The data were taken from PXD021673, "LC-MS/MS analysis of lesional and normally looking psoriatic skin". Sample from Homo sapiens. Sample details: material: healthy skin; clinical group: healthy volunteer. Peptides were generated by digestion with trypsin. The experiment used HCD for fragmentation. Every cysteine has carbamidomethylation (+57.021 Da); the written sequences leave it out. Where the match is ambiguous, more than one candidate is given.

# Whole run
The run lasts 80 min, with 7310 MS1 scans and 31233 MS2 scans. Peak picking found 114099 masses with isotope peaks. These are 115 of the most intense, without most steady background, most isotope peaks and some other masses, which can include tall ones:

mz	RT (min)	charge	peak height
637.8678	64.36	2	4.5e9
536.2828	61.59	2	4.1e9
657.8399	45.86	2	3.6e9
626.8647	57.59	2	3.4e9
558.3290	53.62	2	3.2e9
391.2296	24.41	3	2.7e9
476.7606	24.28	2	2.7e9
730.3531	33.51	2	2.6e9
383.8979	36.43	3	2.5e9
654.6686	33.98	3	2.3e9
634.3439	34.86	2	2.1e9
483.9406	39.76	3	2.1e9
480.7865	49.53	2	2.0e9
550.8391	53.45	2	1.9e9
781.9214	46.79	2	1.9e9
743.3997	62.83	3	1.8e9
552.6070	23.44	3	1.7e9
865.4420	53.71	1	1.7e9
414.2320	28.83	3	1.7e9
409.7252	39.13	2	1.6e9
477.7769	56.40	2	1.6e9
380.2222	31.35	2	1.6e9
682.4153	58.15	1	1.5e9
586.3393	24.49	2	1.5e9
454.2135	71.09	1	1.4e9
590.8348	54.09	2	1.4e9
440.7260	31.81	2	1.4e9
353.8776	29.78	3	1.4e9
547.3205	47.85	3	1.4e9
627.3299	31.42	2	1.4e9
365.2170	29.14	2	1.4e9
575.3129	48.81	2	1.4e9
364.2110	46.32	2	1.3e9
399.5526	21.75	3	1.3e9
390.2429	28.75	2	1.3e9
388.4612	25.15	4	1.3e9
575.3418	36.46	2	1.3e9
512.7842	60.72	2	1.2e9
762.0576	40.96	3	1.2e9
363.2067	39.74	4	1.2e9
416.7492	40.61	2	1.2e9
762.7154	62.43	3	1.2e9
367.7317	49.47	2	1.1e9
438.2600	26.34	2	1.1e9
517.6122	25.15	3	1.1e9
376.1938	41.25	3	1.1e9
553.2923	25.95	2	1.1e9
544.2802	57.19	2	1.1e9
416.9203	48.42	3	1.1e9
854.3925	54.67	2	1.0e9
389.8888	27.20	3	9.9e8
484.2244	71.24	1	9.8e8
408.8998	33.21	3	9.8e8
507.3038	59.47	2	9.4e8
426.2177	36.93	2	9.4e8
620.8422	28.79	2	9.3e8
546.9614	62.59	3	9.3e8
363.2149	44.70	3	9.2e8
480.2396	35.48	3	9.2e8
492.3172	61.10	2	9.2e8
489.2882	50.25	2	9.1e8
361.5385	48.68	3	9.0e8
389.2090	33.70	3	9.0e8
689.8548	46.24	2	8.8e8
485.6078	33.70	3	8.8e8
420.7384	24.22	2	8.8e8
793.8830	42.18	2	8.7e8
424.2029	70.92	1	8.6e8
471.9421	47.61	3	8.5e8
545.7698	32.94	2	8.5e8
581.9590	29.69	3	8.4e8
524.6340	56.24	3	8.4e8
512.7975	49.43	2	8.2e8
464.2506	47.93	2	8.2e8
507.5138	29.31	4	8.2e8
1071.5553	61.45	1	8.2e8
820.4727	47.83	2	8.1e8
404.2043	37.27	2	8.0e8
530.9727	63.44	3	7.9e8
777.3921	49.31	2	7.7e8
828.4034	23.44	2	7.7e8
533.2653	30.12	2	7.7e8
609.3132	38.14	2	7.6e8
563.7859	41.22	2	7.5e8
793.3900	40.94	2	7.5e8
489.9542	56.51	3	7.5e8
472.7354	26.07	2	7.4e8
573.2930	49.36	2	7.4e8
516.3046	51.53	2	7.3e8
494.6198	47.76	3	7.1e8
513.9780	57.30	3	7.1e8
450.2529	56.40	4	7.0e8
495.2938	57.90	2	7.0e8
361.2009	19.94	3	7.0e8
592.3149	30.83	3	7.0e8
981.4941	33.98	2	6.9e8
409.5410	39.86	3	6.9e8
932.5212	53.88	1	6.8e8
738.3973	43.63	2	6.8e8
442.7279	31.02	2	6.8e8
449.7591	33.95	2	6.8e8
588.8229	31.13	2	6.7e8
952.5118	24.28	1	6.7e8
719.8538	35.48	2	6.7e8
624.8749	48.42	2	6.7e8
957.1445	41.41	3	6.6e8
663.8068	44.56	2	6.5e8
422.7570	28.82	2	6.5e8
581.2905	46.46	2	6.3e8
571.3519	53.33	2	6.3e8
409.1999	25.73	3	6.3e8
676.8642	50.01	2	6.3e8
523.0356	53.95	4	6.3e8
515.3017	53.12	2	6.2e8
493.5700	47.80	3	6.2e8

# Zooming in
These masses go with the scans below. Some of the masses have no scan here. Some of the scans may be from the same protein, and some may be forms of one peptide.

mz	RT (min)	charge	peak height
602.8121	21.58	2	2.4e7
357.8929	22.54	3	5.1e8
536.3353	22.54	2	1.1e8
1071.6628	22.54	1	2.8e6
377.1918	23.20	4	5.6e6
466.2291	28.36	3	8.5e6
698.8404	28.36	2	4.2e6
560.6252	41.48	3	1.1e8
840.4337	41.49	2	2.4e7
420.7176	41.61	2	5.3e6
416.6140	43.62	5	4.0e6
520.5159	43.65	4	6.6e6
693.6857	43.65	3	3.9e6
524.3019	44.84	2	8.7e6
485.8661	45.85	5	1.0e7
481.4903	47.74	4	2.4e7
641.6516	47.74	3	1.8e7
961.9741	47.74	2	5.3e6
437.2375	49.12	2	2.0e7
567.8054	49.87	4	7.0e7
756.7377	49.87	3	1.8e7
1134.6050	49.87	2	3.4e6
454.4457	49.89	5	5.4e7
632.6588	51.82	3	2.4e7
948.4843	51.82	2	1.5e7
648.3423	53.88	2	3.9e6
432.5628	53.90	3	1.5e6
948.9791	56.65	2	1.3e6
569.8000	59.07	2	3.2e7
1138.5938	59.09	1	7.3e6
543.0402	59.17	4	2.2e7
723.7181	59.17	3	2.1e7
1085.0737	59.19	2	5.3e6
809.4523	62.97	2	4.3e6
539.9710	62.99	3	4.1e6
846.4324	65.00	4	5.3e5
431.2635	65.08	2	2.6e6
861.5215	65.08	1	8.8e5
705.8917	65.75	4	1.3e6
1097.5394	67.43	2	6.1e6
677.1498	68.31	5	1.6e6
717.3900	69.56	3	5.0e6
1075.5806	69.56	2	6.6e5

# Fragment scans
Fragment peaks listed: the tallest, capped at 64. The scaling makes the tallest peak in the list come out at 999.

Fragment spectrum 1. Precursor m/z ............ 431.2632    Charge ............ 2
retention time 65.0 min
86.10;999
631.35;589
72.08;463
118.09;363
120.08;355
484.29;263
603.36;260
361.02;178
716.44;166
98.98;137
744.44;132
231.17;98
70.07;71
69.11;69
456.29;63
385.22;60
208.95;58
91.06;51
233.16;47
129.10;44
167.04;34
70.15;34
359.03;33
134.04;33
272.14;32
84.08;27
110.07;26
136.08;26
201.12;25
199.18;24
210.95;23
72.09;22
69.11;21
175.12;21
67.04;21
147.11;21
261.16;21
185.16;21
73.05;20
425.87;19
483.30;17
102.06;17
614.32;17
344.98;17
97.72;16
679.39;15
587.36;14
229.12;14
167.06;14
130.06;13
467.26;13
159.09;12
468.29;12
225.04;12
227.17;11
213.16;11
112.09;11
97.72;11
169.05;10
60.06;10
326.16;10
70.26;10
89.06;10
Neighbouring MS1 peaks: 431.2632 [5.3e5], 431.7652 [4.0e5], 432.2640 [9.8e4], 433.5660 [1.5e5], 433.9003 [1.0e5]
Ions assigned:
  72.08 immonium V
  86.10 immonium L/I
  112.09 immonium R-NH3
  118.09 y1
  120.08 immonium F
  201.12 internal DI-CO
  213.16 y2-H2O
  229.12 internal DI
  231.17 y2
  233.16 internal FL-CO
  261.16 internal FL
  272.14 b2
  385.22 b3
  456.29 a4
  467.26 b4-NH3
  484.29 b4
  603.36 a5
  631.35 b5
  716.44 a6
  744.44 b6
Plausible peptides: {"RDIVFLV": "strong"}
Source protein: Collagen alpha-3(VI) chain (COL6A3, P12111)

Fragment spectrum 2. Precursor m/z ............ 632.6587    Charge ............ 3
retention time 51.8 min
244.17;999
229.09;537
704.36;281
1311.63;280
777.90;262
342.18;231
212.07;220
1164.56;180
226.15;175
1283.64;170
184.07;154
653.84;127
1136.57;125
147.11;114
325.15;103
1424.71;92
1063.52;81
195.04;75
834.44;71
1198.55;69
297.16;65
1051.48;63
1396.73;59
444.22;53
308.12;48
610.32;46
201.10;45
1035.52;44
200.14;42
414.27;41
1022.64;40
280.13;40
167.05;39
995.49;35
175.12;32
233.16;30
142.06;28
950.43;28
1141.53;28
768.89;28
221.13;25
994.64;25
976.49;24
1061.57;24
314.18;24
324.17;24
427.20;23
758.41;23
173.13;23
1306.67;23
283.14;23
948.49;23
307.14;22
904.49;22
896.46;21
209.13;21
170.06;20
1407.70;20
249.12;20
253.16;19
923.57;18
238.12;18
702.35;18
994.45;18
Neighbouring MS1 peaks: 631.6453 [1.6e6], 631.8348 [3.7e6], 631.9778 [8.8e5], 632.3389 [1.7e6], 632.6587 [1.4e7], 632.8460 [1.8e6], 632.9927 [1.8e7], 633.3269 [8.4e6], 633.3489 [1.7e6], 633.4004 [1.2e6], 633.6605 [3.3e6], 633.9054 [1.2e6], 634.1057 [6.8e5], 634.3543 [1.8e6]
Ions assigned:
  147.11 y1
  201.10 a2
  212.07 b2-NH3
  221.13 internal FT-CO
  226.15 y2-H2O
  229.09 b2
  244.17 y2
  249.12 internal FT
  314.18 a3
  324.17 b3-H2O
  325.15 b3-NH3
  342.18 b3
  414.27 y4
  610.32 y12²⁺
  653.84 y13²⁺
  704.36 y14²⁺
  768.89 y15-H2O²⁺
  777.90 y15²⁺
  834.44 y16²⁺
  1061.57 y10
  1306.67 y13
Plausible peptides: {"NNLFTSSAGYRAAEGIPK": "very strong"}
Source protein: Collagen alpha-3(VI) chain (COL6A3, P12111)

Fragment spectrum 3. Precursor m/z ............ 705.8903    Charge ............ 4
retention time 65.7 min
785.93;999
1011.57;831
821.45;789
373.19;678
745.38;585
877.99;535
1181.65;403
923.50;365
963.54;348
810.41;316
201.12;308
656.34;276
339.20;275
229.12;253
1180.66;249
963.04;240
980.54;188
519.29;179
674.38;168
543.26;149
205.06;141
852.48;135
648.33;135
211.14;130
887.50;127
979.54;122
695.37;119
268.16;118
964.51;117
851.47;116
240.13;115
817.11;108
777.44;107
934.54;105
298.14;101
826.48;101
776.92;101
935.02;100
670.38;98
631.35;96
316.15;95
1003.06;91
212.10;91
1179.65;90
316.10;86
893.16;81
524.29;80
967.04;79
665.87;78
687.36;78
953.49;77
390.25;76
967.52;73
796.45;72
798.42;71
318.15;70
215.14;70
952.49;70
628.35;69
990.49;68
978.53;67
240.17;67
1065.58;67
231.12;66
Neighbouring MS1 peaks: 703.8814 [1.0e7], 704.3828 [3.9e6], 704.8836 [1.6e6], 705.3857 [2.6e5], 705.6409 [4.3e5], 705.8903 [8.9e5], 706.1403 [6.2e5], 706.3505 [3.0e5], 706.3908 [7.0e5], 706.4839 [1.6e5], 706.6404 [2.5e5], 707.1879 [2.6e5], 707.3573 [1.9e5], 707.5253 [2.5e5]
Ions assigned:
  201.12 internal LS
  205.06 internal GM(ox)
  211.14 internal PL
  215.14 internal TL
  240.13 b3
  268.16 internal LPG
  316.15 y5-NH3²⁺
  339.20 internal PLQ
  373.19 y6²⁺
  390.25 y3
  519.29 y4
  524.29 y14³⁺
  543.26 internal PLQGM(ox)
  648.33 y5
  656.34 internal PLQGM(ox)L
  745.38 y6
  776.92 y14-H2O²⁺
  785.93 y14²⁺
  798.42 b8
  821.45 y15²⁺
  877.99 y16²⁺
  893.16 y25³⁺
  934.54 y17²⁺
  952.49 b10
  953.49 b10 isotope
  963.04 y18²⁺
  963.54 y18²⁺ isotope
  990.49 y9
  1003.06 y19-NH3²⁺
  1011.57 y19²⁺
  1065.58 b11
Plausible peptides: {"AAPLQGM(ox)LPGLLAPLRTLSGTPEESKR with an M+1 precursor": "strong", "AAP(ox)LQGMLPGLLAPLRTLSGTPEESKR with an M+1 precursor": "very weak"}
The doubt is over which residue is modified.
Source protein: a variant or close relative of Collagen alpha-3(VI) chain (COL6A3, P12111)

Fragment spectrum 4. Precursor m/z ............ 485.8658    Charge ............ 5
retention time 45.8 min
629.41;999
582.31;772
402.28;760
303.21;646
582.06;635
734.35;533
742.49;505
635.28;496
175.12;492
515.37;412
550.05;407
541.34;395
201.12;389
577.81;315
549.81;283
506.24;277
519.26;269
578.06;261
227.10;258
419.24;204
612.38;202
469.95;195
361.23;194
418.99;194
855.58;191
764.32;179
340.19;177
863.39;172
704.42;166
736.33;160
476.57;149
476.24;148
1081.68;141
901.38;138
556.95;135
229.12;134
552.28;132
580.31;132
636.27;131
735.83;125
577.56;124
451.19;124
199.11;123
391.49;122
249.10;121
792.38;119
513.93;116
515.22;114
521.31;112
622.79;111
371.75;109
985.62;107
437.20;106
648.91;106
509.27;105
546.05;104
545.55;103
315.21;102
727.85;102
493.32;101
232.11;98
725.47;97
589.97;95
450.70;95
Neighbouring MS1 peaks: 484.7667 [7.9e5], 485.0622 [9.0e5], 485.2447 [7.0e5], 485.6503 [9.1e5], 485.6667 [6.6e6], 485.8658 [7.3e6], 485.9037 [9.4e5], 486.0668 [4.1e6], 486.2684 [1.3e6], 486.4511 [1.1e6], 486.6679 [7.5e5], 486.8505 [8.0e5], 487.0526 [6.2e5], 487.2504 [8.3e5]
Ions assigned:
  175.12 y1
  199.11 internal PE-CO
  201.12 a2
  227.10 internal PE
  229.12 b2
  303.21 y2
  315.21 y5²⁺
  340.19 internal PEI
  361.23 y9³⁺
  371.75 y6²⁺
  402.28 y3
  506.24 internal SRFD
  515.37 y4
  521.31 y13³⁺
  541.34 y9²⁺
  612.38 y5-NH3
  629.41 y5
  648.91 y11²⁺
  704.42 y12-NH3²⁺
  725.47 y6-NH3
  734.35 b6
  742.49 y6
  855.58 y7
  863.39 b7
  1081.68 y9
Plausible peptides: {"VESRFDEHQSKPEILNLVKR with an M+1 precursor": "very strong"}
Source protein: Collagen alpha-3(VI) chain (COL6A3, P12111)

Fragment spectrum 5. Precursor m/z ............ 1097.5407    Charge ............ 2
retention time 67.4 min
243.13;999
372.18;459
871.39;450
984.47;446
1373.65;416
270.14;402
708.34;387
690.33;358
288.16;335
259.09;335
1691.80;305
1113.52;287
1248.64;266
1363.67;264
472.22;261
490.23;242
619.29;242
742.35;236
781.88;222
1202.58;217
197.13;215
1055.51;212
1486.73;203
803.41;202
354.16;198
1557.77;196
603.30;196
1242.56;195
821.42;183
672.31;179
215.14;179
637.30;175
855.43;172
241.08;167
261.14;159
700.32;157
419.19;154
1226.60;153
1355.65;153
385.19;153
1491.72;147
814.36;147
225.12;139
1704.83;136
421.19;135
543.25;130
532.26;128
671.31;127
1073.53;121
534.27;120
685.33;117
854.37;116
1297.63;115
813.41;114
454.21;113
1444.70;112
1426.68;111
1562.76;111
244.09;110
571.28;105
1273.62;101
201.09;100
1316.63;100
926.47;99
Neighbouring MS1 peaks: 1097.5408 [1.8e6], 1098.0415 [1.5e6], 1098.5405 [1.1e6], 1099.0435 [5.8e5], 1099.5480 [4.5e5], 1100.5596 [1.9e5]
Ions assigned:
  201.09 internal AE
  241.08 internal EE-H2O
  243.13 y2-H2O
  244.09 internal DQ
  259.09 internal EE
  261.14 y2
  270.14 b3-H2O
  288.16 b3
  372.18 y3-H2O
  419.19 b4
  421.19 internal MAFA
  472.22 b5-H2O
  490.23 b5
  619.29 b6-H2O
  637.30 b6
  690.33 b7-H2O
  708.34 b7
  781.88 b16²⁺
  803.41 b8-H2O
  813.41 y7-H2O
  821.42 b8
  1202.58 y11
  1248.64 b13
  1316.63 y12
  1355.65 y13-H2O
  1363.67 b14
  1373.65 y13
  1486.73 y14
  1491.72 b15
  1557.77 y15
  1562.76 b16
  1691.80 b17
  1704.83 y16
Plausible peptides: {"SSIMAFAIGNKGADQAELEEI": "very strong"}
Source protein: Collagen alpha-3(VI) chain (COL6A3, P12111)

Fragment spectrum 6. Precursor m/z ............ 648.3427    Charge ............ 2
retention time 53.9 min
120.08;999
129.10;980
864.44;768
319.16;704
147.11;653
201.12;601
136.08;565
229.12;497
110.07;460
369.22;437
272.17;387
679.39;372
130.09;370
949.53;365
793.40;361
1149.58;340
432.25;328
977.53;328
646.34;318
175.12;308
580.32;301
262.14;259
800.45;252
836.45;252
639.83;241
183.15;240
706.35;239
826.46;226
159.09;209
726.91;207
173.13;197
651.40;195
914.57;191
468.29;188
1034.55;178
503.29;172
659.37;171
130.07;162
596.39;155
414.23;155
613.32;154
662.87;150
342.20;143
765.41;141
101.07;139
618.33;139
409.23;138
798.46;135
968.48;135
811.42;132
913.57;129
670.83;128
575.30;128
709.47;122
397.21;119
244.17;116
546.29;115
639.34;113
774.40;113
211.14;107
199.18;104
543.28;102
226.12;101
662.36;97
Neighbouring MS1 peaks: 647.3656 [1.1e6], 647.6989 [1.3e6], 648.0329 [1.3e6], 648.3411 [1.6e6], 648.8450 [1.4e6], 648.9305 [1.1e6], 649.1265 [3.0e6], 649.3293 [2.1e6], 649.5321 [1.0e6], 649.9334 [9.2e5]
Ions assigned:
  120.08 immonium F
  129.10 y1-H2O
  130.09 y1-NH3
  147.11 y1
  262.14 y2
  319.16 y3
  397.21 b7²⁺
  414.23 y4-H2O
  432.25 y4
  503.29 y5
  575.30 b5
  639.34 precursor-H2O²⁺
  639.83 precursor-NH3²⁺
  646.34 b6
  765.41 a7
  793.40 b7
  836.45 a8
  864.44 b8
  949.53 a9
  977.53 b9
  1034.55 b10
  1149.58 b11
Plausible peptides: {"RSSIMAFAIGN(deam)K": "very strong"}
Source protein: Collagen alpha-3(VI) chain (COL6A3, P12111)

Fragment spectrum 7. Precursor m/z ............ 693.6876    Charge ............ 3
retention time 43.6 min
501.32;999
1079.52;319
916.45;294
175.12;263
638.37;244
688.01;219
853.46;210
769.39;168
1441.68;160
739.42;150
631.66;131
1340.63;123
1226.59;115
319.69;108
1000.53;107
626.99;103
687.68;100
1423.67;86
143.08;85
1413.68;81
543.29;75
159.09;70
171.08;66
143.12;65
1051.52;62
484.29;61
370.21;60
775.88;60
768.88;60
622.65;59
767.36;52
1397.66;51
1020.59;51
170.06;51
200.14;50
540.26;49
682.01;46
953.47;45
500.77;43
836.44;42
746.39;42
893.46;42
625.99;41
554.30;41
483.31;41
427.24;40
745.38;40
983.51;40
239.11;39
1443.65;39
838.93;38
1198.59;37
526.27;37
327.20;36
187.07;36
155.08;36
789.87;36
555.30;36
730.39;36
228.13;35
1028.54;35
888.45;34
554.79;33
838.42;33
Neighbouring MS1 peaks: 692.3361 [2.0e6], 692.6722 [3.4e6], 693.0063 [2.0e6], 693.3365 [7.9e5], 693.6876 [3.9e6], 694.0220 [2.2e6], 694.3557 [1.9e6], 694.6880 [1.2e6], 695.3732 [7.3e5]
Ions assigned:
  175.12 y1
  187.07 b2
  239.11 internal TH
  319.69 y5²⁺
  327.20 internal PTK
  370.21 y6²⁺
  427.24 y7²⁺
  483.31 y4-H2O
  484.29 y4-NH3
  500.77 y8²⁺
  501.32 y4
  540.26 b9²⁺
  543.29 b5
  631.66 y15³⁺
  638.37 y5
  687.68 precursor-H2O³⁺
  688.01 precursor-NH3³⁺
  739.42 y6
  768.88 y12²⁺
  769.39 b7
  789.87 b13²⁺
  836.44 y7-NH3
  838.42 y13-NH3²⁺
  838.93 y13-NH3²⁺ isotope
  853.46 y7
  888.45 a8
  916.45 b8
  983.51 y8-NH3
  1000.53 y8
  1051.52 a9
  1079.52 b9
  1198.59 a10
  1226.59 b10
  1340.63 b11
  1413.68 a12
  1423.67 b12-H2O
  1441.68 b12
Plausible peptides: {"ADTVRPEFYFNTHPTKR": "very strong"}
Source protein: Collagen alpha-3(VI) chain (COL6A3, P12111)

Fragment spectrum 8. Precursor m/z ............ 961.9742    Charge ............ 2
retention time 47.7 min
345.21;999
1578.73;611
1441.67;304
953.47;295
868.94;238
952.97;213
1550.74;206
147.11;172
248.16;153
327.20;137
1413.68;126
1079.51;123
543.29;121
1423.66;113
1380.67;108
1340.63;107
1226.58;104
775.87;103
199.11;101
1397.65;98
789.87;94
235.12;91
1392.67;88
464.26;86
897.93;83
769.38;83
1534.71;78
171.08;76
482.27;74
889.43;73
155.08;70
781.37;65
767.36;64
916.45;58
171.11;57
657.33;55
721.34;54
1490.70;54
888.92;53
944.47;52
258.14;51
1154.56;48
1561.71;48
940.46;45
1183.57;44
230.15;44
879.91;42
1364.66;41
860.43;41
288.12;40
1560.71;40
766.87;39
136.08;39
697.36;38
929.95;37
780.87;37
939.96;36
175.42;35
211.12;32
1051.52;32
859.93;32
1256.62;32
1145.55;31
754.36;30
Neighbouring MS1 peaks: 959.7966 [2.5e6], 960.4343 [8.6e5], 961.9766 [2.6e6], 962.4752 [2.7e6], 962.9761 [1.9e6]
Compared with scan 7, the neutral mass is about 156.11 Da lighter. The peaks in common include scan 7's b5, b7, b8, b9, b10, b11, b12 and b13²⁺. Moved by the same mass: scan 7's y4 to 345.21 (y3 here), y5 to 482.27 (y4 here), y7 to 697.36 (y6 here).
Ions assigned:
  136.08 immonium Y
  147.11 y1
  171.11 internal PT-CO
  199.11 internal PT
  230.15 y2-H2O
  235.12 internal HP
  248.16 y2
  288.12 b3
  327.20 y3-H2O
  345.21 y3
  464.26 y4-H2O
  482.27 y4
  543.29 b5
  697.36 y6
  721.34 b12²⁺
  769.38 b7
  780.87 b13-H2O²⁺
  781.37 b13-H2O²⁺ isotope
  789.87 b13²⁺
  859.93 y14-H2O²⁺
  860.43 y14-NH3²⁺
  868.94 y14²⁺
  879.91 b15-H2O²⁺
  888.92 b15²⁺
  889.43 b15²⁺ isotope
  916.45 b8
  952.97 precursor-H2O²⁺
  953.47 precursor-NH3²⁺
  1051.52 a9
  1079.51 b9
  1154.56 y9
  1226.58 b10
  1340.63 b11
  1380.67 y11
  1413.68 a12
  1423.66 b12-H2O
  1441.67 b12
  1550.74 a13
  1560.71 b13-H2O
  1561.71 b13-NH3
  1578.73 b13
Plausible peptides: {"ADTVRPEFYFNTHPTK": "very strong"}
Source protein: Collagen alpha-3(VI) chain (COL6A3, P12111)

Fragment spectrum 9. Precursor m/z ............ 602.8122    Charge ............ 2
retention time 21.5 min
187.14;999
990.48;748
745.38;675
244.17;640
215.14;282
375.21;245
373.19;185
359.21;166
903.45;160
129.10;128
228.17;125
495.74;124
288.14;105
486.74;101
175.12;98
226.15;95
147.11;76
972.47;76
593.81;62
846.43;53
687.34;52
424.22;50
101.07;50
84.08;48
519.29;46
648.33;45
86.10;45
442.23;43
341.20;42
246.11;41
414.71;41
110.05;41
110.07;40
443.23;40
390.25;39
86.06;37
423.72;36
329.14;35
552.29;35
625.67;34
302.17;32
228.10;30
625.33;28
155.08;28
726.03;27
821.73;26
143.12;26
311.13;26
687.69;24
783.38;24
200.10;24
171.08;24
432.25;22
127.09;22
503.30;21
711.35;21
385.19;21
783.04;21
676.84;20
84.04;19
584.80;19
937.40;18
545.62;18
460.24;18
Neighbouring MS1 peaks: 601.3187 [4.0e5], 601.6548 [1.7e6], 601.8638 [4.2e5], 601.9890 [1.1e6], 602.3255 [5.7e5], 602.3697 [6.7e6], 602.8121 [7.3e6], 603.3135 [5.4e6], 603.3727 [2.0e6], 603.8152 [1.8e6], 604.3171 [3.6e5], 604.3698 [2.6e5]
Ions assigned:
  84.04 immonium E-H2O
  84.08 immonium K-NH3
  86.10 immonium L/I
  175.12 y1
  187.14 a2
  215.14 b2
  228.10 internal SGT-H2O
  246.11 internal SGT
  302.17 b3
  373.19 y6²⁺
  390.25 y3
  414.71 y7-H2O²⁺
  423.72 y7²⁺
  432.25 a5
  442.23 b5-H2O
  443.23 y8-H2O²⁺
  460.24 b5
  486.74 y9-H2O²⁺
  495.74 y9²⁺
  519.29 y4
  552.29 y10²⁺
  593.81 precursor-H2O²⁺
  648.33 y5
  745.38 y6
  846.43 y7
  903.45 y8
  972.47 y9-H2O
  990.48 y9
Plausible peptides: {"TLSGTPEESKR": "very strong"}
Source protein: a variant or close relative of Collagen alpha-3(VI) chain (COL6A3, P12111)

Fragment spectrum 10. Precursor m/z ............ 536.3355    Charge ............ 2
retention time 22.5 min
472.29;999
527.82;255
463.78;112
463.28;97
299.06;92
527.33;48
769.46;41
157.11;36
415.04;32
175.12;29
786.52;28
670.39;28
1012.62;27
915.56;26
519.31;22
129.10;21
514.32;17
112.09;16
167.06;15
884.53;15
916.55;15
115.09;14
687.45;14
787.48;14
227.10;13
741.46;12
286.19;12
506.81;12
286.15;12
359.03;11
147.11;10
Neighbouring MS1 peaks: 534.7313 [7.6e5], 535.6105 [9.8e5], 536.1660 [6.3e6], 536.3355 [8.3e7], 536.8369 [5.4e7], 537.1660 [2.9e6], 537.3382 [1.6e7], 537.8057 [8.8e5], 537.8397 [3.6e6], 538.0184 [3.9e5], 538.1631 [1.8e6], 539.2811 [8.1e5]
Ions assigned:
  112.09 immonium R-NH3
  129.10 y1-H2O
  147.11 y1
  286.15 b2
  286.19 y2-NH3
  463.28 b8²⁺
  527.33 precursor-H2O²⁺
  527.82 precursor-NH3²⁺
  670.39 b6
  687.45 y6
  741.46 a7
  769.46 b7
  786.52 y7
  915.56 y8
Plausible peptides: {"REVITAVRK": "very strong"}
Source protein: Collagen alpha-3(VI) chain (COL6A3, P12111)

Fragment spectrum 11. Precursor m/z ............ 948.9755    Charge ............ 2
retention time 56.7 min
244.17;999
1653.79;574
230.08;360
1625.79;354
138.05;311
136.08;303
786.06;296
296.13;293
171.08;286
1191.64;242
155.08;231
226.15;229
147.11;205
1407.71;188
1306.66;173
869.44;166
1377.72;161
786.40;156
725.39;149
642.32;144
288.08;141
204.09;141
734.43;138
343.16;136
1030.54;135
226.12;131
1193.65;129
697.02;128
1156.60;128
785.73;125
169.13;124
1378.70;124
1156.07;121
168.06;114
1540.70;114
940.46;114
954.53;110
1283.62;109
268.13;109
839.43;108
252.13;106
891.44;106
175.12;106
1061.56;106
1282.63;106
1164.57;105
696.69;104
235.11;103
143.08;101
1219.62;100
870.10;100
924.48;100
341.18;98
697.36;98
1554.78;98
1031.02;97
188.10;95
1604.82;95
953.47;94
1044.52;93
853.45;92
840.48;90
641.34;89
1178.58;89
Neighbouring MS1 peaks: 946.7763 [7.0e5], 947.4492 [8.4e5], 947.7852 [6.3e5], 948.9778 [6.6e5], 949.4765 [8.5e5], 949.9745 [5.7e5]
Against scan 2, this peptide measures about 0.98 Da heavier. Shared peaks include scan 2's y1, y2, y10 and y13. Shifted by that mass: scan 2's b2 to 230.08, b3 to 343.16.
Ions assigned:
  136.08 immonium Y
  147.11 y1
  226.15 y2-H2O
  230.08 b2
  244.17 y2
  343.16 b3
  940.46 precursor-NH3²⁺
  1061.56 y10
  1219.62 y12
  1283.62 b12
  1306.66 y13
  1407.71 y14
  1540.70 b15
  1554.78 y15
  1625.79 a16
  1653.79 b16
Plausible peptides: {"NN(deam)LFTSSAGYRAAEGIPK": "weak", "N(deam)NLFTSSAGYRAAEGIPK": "weak"}
The doubt is over which residue is modified.
Source protein: Collagen alpha-3(VI) chain (COL6A3, P12111)

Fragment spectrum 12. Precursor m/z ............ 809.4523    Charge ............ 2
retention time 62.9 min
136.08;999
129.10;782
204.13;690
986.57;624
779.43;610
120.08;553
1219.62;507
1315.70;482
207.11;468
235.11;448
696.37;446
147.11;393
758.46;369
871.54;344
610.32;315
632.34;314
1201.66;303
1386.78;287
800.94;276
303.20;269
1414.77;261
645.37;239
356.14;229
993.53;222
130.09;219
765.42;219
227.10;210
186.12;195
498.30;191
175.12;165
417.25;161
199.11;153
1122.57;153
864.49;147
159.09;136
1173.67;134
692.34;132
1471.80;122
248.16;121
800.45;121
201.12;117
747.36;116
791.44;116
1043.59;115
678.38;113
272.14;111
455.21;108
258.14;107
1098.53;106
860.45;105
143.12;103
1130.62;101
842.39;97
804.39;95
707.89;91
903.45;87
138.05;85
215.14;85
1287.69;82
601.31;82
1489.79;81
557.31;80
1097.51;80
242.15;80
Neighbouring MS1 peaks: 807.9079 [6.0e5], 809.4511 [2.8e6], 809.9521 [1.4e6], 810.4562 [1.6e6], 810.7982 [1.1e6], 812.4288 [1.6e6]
Ions assigned:
  120.08 immonium F
  129.10 y1-H2O
  130.09 y1-NH3
  147.11 y1
  186.12 y2-H2O
  204.13 y2
  272.14 b2
  303.20 y3
  417.25 y4
  498.30 b4
  557.31 y6-H2O
  632.34 y7
  645.37 b5
  707.89 b13²⁺
  747.36 y8
  758.46 b6
  800.45 precursor-H2O²⁺
  800.94 precursor-NH3²⁺
  860.45 y9
  871.54 b7
  986.57 b8
  1043.59 b9
  1130.62 b10
  1173.67 a11
  1201.66 b11
  1315.70 b12
  1386.78 a13
  1414.77 b13
  1471.80 b14
Plausible peptides: {"RDIIFLLDGSANVGK": "very strong"}
Source protein: Collagen alpha-3(VI) chain (COL6A3, P12111)
Probably mixed in: SFYPEEVSSMVLTK/2 at m/z 808.90, with b2 235.11, y2 248.16, y7 765.42, y8 864.49, y9 993.53, y10 1122.57, y11 1219.62

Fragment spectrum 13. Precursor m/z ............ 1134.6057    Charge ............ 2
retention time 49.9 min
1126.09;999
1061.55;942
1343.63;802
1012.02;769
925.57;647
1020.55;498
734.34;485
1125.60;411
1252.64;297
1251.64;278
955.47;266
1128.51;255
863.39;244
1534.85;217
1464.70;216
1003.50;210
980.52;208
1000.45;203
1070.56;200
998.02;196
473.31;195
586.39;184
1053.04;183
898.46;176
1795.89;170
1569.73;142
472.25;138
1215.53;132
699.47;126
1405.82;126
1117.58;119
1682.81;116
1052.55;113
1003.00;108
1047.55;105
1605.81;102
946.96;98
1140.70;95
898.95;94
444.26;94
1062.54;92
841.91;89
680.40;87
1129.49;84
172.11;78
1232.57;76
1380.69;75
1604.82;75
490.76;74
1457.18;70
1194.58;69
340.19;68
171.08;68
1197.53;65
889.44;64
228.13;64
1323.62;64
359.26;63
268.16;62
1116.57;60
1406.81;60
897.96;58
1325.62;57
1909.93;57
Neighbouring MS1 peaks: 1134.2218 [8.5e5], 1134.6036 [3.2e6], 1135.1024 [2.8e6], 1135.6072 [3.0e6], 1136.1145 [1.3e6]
Ions assigned:
  228.13 internal LN
  340.19 internal PEI
  359.26 y3
  472.25 b4
  473.31 y4
  586.39 y5
  680.40 internal PEILNL
  699.47 y6
  734.34 b6
  841.91 b14²⁺
  863.39 b7
  889.44 b15-H2O²⁺
  898.46 b15²⁺
  925.57 y8
  946.96 b16-NH3²⁺
  955.47 b16²⁺
  1000.45 b8
  1003.00 b17-H2O²⁺
  1003.50 b17-NH3²⁺
  1012.02 b17²⁺
  1020.55 y17²⁺
  1052.55 b18-H2O²⁺
  1053.04 b18-NH3²⁺
  1061.55 b18²⁺
  1125.60 precursor-H2O²⁺
  1126.09 precursor-NH3²⁺
  1128.51 b9
  1140.70 y10
  1197.53 b10-H2O
  1215.53 b10
  1325.62 b11-H2O
  1343.63 b11
  1405.82 y12
  1534.85 y13
  1569.73 b13
  1682.81 b14
  1795.89 b15
  1909.93 b16
Plausible peptides: {"VESRFDEHQSKPEILNLVK": "very strong"}
Source protein: Collagen alpha-3(VI) chain (COL6A3, P12111)

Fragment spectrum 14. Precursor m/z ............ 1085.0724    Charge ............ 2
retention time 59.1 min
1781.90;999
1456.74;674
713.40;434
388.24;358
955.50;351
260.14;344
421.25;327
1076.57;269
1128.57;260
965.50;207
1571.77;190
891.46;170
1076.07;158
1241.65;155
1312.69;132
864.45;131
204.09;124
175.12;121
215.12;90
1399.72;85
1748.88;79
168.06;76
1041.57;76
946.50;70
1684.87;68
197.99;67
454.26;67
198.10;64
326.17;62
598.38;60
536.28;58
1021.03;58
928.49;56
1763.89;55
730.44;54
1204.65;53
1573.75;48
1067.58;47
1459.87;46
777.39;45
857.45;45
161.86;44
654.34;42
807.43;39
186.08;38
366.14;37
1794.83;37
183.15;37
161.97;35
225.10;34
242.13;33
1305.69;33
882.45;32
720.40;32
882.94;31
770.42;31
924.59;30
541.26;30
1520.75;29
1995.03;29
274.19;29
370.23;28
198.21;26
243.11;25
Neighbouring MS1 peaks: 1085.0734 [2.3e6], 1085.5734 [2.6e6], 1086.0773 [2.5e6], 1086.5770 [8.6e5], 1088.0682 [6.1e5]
Ions assigned:
  175.12 y1
  242.13 b2-H2O
  260.14 b2
  274.19 y2
  326.17 internal PLD
  370.23 b3-H2O
  388.24 b3
  421.25 y3
  454.26 internal KPLD
  536.28 y4
  541.26 internal PLDGSA
  598.38 b5
  713.40 b6
  720.40 y6
  770.42 b7
  807.43 y7
  857.45 b8
  864.45 y8
  882.45 y17-H2O²⁺
  882.94 y17-NH3²⁺
  891.46 y17²⁺
  928.49 b9
  946.50 y18-H2O²⁺
  955.50 y18²⁺
  965.50 y9
  1021.03 y19²⁺
  1041.57 b10
  1076.07 precursor-H2O²⁺
  1076.57 precursor-H2O²⁺ isotope
  1128.57 y10
  1204.65 b11
  1241.65 y11
  1305.69 b12
  1312.69 y12
  1399.72 y13
  1456.74 y14
  1571.77 y15
  1684.87 y16
  1748.88 b17
  1763.89 y17-H2O
  1781.90 y17
  1995.03 b19
Plausible peptides: {"KMKPLDGSALYTGSALDFVR": "very strong"}
Source protein: Collagen alpha-3(VI) chain (COL6A3, P12111)

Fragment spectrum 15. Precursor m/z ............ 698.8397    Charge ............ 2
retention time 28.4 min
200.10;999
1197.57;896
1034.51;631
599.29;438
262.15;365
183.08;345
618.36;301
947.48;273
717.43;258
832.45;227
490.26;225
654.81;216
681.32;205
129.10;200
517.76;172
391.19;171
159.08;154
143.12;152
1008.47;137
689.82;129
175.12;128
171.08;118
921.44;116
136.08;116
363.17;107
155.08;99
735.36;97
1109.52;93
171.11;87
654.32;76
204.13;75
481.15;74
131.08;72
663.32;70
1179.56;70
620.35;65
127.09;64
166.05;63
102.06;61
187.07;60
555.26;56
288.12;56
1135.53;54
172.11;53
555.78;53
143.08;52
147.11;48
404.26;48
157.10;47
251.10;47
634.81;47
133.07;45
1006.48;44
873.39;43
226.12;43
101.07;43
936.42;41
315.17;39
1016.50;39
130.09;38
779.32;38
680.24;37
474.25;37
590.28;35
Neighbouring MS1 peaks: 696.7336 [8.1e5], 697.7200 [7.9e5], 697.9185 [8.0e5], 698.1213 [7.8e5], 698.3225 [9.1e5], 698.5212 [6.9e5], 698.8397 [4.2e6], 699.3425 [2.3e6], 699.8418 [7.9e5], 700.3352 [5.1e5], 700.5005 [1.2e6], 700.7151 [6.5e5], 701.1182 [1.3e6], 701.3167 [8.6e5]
Ions assigned:
  101.07 immonium Q
  102.06 immonium E
  136.08 immonium Y
  172.11 a2
  175.12 y1
  183.08 b2-NH3
  200.10 b2
  251.10 internal YS
  262.15 y2
  363.17 b3
  391.19 y3
  474.25 y8²⁺
  481.15 internal YSDD
  490.26 y4
  517.76 y9²⁺
  590.28 y10-H2O²⁺
  599.29 y10²⁺
  618.36 y5
  654.32 y11-H2O²⁺
  654.81 y11-NH3²⁺
  663.32 y11²⁺
  717.43 y6
  779.32 b7
  832.45 y7
  947.48 y8
  1006.48 b9
  1016.50 y9-H2O
  1034.51 y9
  1135.53 b10
  1179.56 y10-H2O
  1197.57 y10
Plausible peptides: {"AQYSDDVKVESR": "very strong"}
Source protein: Collagen alpha-3(VI) chain (COL6A3, P12111)

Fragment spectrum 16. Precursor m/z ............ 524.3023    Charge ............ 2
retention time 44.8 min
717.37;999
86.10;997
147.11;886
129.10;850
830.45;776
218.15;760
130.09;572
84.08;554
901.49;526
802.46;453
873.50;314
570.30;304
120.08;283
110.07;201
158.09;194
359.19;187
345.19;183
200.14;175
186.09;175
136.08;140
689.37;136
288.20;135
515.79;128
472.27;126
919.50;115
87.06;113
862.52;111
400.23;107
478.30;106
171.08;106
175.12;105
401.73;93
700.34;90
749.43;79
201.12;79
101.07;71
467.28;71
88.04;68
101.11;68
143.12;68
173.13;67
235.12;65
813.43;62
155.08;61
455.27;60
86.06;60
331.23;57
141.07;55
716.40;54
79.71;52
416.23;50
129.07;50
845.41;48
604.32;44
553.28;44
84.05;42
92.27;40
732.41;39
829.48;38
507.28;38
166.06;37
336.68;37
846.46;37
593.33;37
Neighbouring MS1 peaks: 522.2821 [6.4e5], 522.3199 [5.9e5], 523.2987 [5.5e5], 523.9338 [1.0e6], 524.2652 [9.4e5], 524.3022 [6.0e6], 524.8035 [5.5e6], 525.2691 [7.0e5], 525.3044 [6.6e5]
Ions assigned:
  84.08 immonium K-NH3
  86.10 immonium L/I
  87.06 a1
  88.04 immonium D
  101.11 immonium K
  120.08 immonium F
  129.10 y1-H2O
  130.09 y1-NH3
  147.11 y1
  158.09 a2
  186.09 b2
  200.14 y2-H2O
  201.12 y2-NH3
  218.15 y2
  331.23 y3
  359.19 b6²⁺
  455.27 b4
  467.28 y8²⁺
  478.30 y4
  515.79 precursor-NH3²⁺
  570.30 b5
  593.33 y5
  689.37 a6
  700.34 b6-NH3
  717.37 b6
  732.41 y6-NH3
  749.43 y6
  802.46 a7
  813.43 b7-NH3
  830.45 b7
  862.52 y7
  873.50 a8
  901.49 b8
Plausible peptides: {"NAIRDFIAK": "very strong"}
Source protein: Collagen alpha-3(VI) chain (COL6A3, P12111)

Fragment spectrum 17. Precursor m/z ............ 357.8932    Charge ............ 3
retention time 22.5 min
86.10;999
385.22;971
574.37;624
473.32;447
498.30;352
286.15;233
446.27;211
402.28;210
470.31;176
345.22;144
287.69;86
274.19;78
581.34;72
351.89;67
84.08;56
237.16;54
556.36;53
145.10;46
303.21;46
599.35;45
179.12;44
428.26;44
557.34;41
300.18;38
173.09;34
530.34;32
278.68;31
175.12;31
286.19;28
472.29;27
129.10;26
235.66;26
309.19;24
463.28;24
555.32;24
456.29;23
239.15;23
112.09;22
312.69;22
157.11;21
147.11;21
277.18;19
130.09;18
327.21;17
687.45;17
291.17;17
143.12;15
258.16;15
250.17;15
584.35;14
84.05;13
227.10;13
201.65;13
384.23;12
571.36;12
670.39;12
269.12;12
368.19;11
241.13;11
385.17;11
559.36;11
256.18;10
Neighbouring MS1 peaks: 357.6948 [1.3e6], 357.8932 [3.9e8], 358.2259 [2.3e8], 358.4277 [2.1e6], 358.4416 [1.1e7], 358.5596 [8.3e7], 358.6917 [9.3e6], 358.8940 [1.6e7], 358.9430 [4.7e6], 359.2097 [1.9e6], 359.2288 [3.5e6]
The same neutral mass as scan 10, in a different charge state and at about the same time. The peaks in common include scan 10's b2, b6, b8²⁺, y1 and y6.
Ions assigned:
  84.05 immonium E-H2O
  84.08 immonium K-NH3
  86.10 immonium L/I
  112.09 immonium R-NH3
  129.10 y1-H2O
  130.09 y1-NH3
  145.10 internal TA-CO
  147.11 y1
  173.09 internal TA
  201.65 y3²⁺
  237.16 y4²⁺
  256.18 internal VR
  258.16 a2
  269.12 b2-NH3
  278.68 y5-H2O²⁺
  286.15 b2
  286.19 y2-NH3
  287.69 y5²⁺
  291.17 b5-H2O²⁺
  300.18 b5²⁺
  303.21 y2
  327.21 internal AVR
  351.89 precursor-H2O³⁺
  368.19 b3-NH3
  385.22 b3
  402.28 y3
  428.26 internal TAVR
  456.29 y4-NH3
  463.28 b8²⁺
  470.31 a4
  473.32 y4
  498.30 b4
  556.36 y5-H2O
  557.34 y5-NH3
  571.36 a5
  574.37 y5
  581.34 b5-H2O
  599.35 b5
  670.39 b6
  687.45 y6
Plausible peptides: {"REVITAVRK": "very strong"}
Source protein: Collagen alpha-3(VI) chain (COL6A3, P12111)

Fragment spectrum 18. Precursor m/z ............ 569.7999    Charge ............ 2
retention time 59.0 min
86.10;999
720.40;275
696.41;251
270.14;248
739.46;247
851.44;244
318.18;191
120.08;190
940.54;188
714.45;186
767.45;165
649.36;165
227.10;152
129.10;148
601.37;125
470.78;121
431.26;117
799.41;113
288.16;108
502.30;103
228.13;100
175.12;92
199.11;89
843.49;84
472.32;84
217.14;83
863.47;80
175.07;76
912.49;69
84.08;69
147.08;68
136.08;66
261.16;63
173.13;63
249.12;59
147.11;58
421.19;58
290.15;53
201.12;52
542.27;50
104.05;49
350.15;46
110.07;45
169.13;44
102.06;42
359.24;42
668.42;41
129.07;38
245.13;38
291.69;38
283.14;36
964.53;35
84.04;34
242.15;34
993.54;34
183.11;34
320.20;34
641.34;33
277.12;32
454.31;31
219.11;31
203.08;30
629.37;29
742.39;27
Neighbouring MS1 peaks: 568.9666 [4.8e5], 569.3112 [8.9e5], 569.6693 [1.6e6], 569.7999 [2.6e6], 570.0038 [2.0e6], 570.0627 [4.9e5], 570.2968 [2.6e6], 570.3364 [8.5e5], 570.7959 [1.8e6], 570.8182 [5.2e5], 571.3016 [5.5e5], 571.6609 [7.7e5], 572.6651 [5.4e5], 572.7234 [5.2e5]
Relative to scan 5, the neutral mass is about 1055.48 Da lighter. The peaks in common include scan 5's b3. Shifted by that mass: that scan's y12 to 261.16 (y2 here), y13 to 318.18 (y3 here), y14 to 431.26 (y4 here), y15 to 502.30 (y5 here), y16 to 649.36 (y6 here).
Ions assigned:
  84.08 immonium K-NH3
  86.10 immonium L/I
  104.05 immonium M
  120.08 immonium F
  129.10 y1-H2O
  147.08 a2
  147.11 y1
  173.13 internal SI-CO
  175.07 b2
  183.11 internal SI-H2O
  201.12 internal SI
  203.08 internal MA
  217.14 internal IM-CO
  219.11 internal AF
  242.15 internal AIG
  245.13 internal IM
  261.16 y2
  270.14 b3-H2O
  288.16 b3
  290.15 internal AFA
  318.18 y3
  350.15 internal MAF
  421.19 internal MAFA
  431.26 y4
  502.30 y5
  649.36 y6
  720.40 y7
  851.44 y8
  964.53 y9
Plausible peptides: {"SSIMAFAIGNK": "very strong"}
Source protein: Collagen alpha-3(VI) chain (COL6A3, P12111)

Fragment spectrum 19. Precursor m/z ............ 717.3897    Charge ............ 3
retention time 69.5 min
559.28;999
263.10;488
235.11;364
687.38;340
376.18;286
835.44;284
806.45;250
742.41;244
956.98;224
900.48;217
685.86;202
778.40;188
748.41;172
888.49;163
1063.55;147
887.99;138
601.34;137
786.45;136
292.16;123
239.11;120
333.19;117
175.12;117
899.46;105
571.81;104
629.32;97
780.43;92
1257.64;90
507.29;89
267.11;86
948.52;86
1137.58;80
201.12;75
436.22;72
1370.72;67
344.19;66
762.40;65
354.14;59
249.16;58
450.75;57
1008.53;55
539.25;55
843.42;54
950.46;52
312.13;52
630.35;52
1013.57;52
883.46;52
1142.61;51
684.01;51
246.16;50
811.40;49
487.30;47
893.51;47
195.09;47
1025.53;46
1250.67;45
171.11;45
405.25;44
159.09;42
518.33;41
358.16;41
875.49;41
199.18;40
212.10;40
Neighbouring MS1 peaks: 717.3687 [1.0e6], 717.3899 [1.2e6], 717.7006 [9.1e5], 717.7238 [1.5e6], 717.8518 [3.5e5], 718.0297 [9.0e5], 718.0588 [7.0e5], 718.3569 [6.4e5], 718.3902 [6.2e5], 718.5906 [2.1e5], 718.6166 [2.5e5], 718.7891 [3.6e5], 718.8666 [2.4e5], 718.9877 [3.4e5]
Ions assigned:
  175.12 y1
  235.11 a2
  263.10 b2
  292.16 internal YK
  333.19 y3
  344.19 y6²⁺
  358.16 internal IDE
  376.18 b3
  405.25 internal LYK
  450.75 y8²⁺
  507.29 y9²⁺
  518.33 internal LYKI
  539.25 b4
  559.28 y5
  571.81 y10²⁺
  629.32 y11²⁺
  685.86 y12²⁺
  687.38 y6
  742.41 y13²⁺
  780.43 b6
  786.45 y7
  806.45 y14²⁺
  883.46 y8-NH3
  887.99 y15²⁺
  888.49 y15²⁺ isotope
  893.51 b7
  900.48 y8
  1008.53 b8
  1013.57 y9
  1137.58 b9
  1142.61 y10
  1250.67 b10
  1257.64 y11
  1370.72 y12
Plausible peptides: {"DFLYKIIDELNVKPEGTR": "very strong"}
Source protein: Collagen alpha-3(VI) chain (COL6A3, P12111)

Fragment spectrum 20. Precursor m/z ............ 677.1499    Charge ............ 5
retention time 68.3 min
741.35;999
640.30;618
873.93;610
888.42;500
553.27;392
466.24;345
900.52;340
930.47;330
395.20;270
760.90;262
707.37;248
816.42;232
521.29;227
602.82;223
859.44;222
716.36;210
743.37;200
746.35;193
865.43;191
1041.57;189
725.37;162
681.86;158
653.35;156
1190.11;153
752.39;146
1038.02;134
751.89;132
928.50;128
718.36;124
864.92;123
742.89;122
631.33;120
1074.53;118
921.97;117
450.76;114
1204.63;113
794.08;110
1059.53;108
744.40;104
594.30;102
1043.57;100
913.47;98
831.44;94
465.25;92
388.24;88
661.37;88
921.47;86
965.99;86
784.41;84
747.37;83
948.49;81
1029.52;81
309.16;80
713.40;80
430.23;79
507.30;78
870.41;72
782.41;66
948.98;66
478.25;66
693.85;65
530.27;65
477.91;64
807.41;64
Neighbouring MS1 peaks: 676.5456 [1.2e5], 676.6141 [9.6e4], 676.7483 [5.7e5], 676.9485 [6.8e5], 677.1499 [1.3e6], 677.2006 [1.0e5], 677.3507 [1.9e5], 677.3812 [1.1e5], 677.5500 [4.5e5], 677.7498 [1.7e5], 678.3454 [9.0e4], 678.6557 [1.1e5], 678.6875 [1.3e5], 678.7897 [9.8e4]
Ions assigned:
  388.24 b3
  395.20 y3
  466.24 y4
  521.29 b10²⁺
  553.27 y5
  602.82 b11²⁺
  640.30 y6
  653.35 b12²⁺
  681.86 b13²⁺
  713.40 b6
  716.36 b14-H2O²⁺
  725.37 b14²⁺
  741.35 y7
  742.89 y13²⁺
  751.89 b15-H2O²⁺
  752.39 b15-H2O²⁺ isotope
  760.90 b15²⁺
  807.41 y14-H2O²⁺
  816.42 y14²⁺
  831.44 b23³⁺
  864.92 y15-H2O²⁺
  865.43 y15-NH3²⁺
  870.41 y8-H2O
  873.93 y15²⁺
  888.42 y8
  921.47 y16-H2O²⁺
  921.97 y16-H2O²⁺ isotope
  928.50 b9
  930.47 y16²⁺
  948.49 b18²⁺
  965.99 y17²⁺
  1038.02 y19²⁺
  1041.57 b10
  1190.11 b22²⁺
  1204.63 b11
Plausible peptides: {"KMKPLDGSALYTGSALDFVRNNLFTSSAGYR with an M+2 precursor": "very strong"}
Source protein: Collagen alpha-3(VI) chain (COL6A3, P12111)

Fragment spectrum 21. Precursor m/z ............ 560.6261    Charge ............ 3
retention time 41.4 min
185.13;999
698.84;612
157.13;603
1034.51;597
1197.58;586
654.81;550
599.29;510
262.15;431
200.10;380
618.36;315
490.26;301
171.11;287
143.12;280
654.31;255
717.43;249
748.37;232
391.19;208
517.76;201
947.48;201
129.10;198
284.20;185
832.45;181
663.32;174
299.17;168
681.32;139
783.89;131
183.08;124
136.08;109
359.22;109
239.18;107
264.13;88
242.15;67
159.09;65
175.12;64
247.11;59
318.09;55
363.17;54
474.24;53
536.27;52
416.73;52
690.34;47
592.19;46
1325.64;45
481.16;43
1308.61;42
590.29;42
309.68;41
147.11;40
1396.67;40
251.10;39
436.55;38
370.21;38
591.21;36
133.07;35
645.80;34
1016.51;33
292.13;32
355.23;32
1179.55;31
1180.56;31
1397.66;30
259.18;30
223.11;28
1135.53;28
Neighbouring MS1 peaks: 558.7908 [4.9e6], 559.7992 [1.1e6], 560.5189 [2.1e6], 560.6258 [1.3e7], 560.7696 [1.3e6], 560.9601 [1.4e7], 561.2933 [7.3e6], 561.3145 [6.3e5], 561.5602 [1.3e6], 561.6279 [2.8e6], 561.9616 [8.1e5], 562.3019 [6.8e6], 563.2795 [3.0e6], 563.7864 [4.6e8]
Against scan 15, the neutral mass is about 283.19 Da heavier. The peaks in common include scan 15's y7, y8, y8²⁺, y9, y9²⁺, y10, y10²⁺ and y11²⁺.
Ions assigned:
  136.08 immonium Y
  143.12 internal AV-CO
  157.13 a2
  171.11 internal AV
  175.12 y1
  185.13 b2
  200.10 internal AQ
  223.11 internal YS-CO
  242.15 internal AVA
  251.10 internal YS
  262.15 y2
  264.13 internal QY-CO
  284.20 b3
  292.13 internal QY
  299.17 internal VAQ
  309.68 y5²⁺
  318.09 internal SDD
  355.23 b4
  359.22 y6²⁺
  363.17 internal AQY
  370.21 internal AVAQ
  391.19 y3
  416.73 y7²⁺
  474.24 y8²⁺
  481.16 internal YSDD
  490.26 y4
  517.76 y9²⁺
  590.29 y10-H2O²⁺
  599.29 y10²⁺
  618.36 y5
  654.31 y11-H2O²⁺
  654.81 y11-NH3²⁺
  663.32 y11²⁺
  698.84 y12²⁺
  717.43 y6
  748.37 y13²⁺
  783.89 y14²⁺
  832.45 y7
  947.48 y8
  1016.51 y9-H2O
  1034.51 y9
  1197.58 y10
  1308.61 y11-NH3
  1325.64 y11
  1396.67 y12
Plausible peptides: {"IAVAQYSDDVKVESR": "very strong"}
Source protein: Collagen alpha-3(VI) chain (COL6A3, P12111)

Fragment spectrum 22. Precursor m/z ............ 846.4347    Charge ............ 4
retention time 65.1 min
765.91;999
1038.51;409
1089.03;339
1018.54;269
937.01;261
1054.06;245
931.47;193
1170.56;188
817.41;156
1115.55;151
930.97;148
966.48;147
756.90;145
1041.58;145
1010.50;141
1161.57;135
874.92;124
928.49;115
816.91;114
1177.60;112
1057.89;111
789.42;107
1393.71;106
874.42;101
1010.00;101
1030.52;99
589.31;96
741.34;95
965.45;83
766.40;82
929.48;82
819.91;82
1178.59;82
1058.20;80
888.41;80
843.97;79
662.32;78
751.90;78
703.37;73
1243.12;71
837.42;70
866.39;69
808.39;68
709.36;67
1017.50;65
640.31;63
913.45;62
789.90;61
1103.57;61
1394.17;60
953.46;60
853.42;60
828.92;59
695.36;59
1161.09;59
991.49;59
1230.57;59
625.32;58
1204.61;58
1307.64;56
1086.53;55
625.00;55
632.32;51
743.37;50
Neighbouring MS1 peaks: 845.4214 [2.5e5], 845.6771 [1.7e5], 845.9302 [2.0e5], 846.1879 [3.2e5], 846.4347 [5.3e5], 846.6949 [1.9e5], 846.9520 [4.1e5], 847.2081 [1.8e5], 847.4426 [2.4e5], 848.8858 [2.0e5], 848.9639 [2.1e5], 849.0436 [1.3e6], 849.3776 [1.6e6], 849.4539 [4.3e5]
Ions assigned:
  640.31 y6
  741.34 y7
  743.37 y13²⁺
  751.90 b15-H2O²⁺
  808.39 y14-NH3²⁺
  816.91 y14²⁺
  817.41 y14²⁺ isotope
  874.42 y15²⁺
  874.92 y15²⁺ isotope
  888.41 y8
  928.49 b9
  930.97 y16²⁺
  931.47 y16²⁺ isotope
  966.48 y17²⁺
  1010.00 y18²⁺
  1010.50 y18²⁺ isotope
  1038.51 y19²⁺
  1041.58 b10
  1089.03 y20²⁺
  1115.55 y10
  1161.57 y21-H2O²⁺
  1170.56 y21²⁺
  1230.57 y11
Plausible peptides: {"KMKPLDGSALYTGSALDFVRN(deam)NLFTSSAGYR with an M+2 precursor": "moderate", "KMKPLDGSALYTGSALDFVRNN(deam)LFTSSAGYR with an M+2 precursor": "very weak"}
Source protein: Collagen alpha-3(VI) chain (COL6A3, P12111)

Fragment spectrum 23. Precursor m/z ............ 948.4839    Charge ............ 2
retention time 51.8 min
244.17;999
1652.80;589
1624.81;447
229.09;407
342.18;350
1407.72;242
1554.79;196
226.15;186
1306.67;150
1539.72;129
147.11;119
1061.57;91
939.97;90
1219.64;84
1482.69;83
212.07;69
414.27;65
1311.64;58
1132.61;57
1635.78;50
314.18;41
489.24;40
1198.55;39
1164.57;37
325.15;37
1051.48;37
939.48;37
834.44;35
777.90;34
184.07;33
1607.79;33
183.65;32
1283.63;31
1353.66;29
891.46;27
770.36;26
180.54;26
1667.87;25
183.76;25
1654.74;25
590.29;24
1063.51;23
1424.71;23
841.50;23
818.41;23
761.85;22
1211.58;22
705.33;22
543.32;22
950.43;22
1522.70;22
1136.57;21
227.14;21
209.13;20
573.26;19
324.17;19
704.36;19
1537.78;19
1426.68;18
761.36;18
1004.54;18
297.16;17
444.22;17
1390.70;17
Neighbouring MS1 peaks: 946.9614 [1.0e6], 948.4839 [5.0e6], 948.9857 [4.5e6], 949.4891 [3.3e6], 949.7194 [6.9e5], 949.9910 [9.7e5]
The same neutral mass as scan 2, at another charge and at about the same time. Recurring here: that scan's y1, y2, y4, y10, y13, y14²⁺, y15²⁺ and y16²⁺.
Ions assigned:
  147.11 y1
  212.07 b2-NH3
  226.15 y2-H2O
  227.14 y2-NH3
  229.09 b2
  244.17 y2
  314.18 a3
  324.17 b3-H2O
  325.15 b3-NH3
  342.18 b3
  414.27 y4
  489.24 b4
  543.32 y5
  573.26 b5-NH3
  590.29 b5
  704.36 y14²⁺
  761.36 b15-H2O²⁺
  761.85 b15-NH3²⁺
  770.36 b15²⁺
  777.90 y15²⁺
  834.44 y16²⁺
  891.46 y17²⁺
  939.48 precursor-H2O²⁺
  939.97 precursor-NH3²⁺
  1061.57 y10
  1132.61 y11
  1211.58 b11
  1219.64 y12
  1306.67 y13
  1353.66 b13
  1390.70 y14-NH3
  1407.72 y14
  1482.69 b14
  1522.70 b15-NH3
  1539.72 b15
  1554.79 y15
  1624.81 a16
  1635.78 b16-NH3
  1652.80 b16
  1667.87 y16
Plausible peptides: {"NNLFTSSAGYRAAEGIPK": "very strong"}
Source protein: Collagen alpha-3(VI) chain (COL6A3, P12111)

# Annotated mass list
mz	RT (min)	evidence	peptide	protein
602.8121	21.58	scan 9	TLSGTPEESKR	a variant or close relative of COL6A3
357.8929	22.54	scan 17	REVITAVRK	COL6A3
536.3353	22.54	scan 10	REVITAVRK	COL6A3
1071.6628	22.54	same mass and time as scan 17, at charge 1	REVITAVRK	COL6A3
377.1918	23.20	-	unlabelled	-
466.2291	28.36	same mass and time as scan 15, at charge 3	AQYSDDVKVESR	COL6A3
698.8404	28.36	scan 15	AQYSDDVKVESR	COL6A3
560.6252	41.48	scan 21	IAVAQYSDDVKVESR	COL6A3
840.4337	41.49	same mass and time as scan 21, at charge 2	IAVAQYSDDVKVESR	COL6A3
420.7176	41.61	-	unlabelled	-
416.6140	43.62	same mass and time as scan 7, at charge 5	ADTVRPEFYFNTHPTKR	COL6A3
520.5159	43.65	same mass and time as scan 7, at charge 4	ADTVRPEFYFNTHPTKR	COL6A3
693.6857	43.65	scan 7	ADTVRPEFYFNTHPTKR	COL6A3
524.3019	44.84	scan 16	NAIRDFIAK	COL6A3
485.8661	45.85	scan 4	VESRFDEHQSKPEILNLVKR with an M+1 precursor	COL6A3
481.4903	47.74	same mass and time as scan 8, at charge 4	ADTVRPEFYFNTHPTK	COL6A3
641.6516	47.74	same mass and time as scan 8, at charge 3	ADTVRPEFYFNTHPTK	COL6A3
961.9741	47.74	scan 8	ADTVRPEFYFNTHPTK	COL6A3
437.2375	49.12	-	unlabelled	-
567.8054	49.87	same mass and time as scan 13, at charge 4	VESRFDEHQSKPEILNLVK	COL6A3
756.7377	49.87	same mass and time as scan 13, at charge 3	VESRFDEHQSKPEILNLVK	COL6A3
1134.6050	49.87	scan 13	VESRFDEHQSKPEILNLVK	COL6A3
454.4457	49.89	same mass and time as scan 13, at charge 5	VESRFDEHQSKPEILNLVK	COL6A3
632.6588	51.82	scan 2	NNLFTSSAGYRAAEGIPK	COL6A3
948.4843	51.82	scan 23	NNLFTSSAGYRAAEGIPK	COL6A3
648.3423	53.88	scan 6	RSSIMAFAIGN(deam)K	COL6A3
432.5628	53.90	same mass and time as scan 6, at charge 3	RSSIMAFAIGN(deam)K	COL6A3
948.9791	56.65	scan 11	NN(deam)LFTSSAGYRAAEGIPK (site uncertain)	COL6A3
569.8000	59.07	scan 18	SSIMAFAIGNK	COL6A3
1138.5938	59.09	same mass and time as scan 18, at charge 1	SSIMAFAIGNK	COL6A3
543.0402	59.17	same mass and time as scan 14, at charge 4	KMKPLDGSALYTGSALDFVR	COL6A3
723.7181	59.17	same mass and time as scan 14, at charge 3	KMKPLDGSALYTGSALDFVR	COL6A3
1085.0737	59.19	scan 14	KMKPLDGSALYTGSALDFVR	COL6A3
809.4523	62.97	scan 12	RDIIFLLDGSANVGK	COL6A3
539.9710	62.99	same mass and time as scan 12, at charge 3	RDIIFLLDGSANVGK	COL6A3
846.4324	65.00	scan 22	KMKPLDGSALYTGSALDFVRN(deam)NLFTSSAGYR with an M+2 precursor (uncertain)	COL6A3
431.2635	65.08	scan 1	RDIVFLV	COL6A3
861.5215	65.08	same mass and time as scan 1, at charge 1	RDIVFLV	COL6A3
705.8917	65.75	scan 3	AAPLQGM(ox)LPGLLAPLRTLSGTPEESKR with an M+1 precursor (site uncertain)	a variant or close relative of COL6A3
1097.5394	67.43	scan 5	SSIMAFAIGNKGADQAELEEI	COL6A3
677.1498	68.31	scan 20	KMKPLDGSALYTGSALDFVRNNLFTSSAGYR with an M+2 precursor	COL6A3
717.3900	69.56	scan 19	DFLYKIIDELNVKPEGTR	COL6A3
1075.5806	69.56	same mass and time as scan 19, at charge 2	DFLYKIIDELNVKPEGTR	COL6A3

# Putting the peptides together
- Scans 1, 2, 3, 4, 5, 6, 7, 8, 9, 10, 11, 12, 13, 14, 15, 16, 17, 18, 19, 20, 21, 22 and 23: 19 peptides of Collagen alpha-3(VI) chain (COL6A3, P12111) or of its close relatives.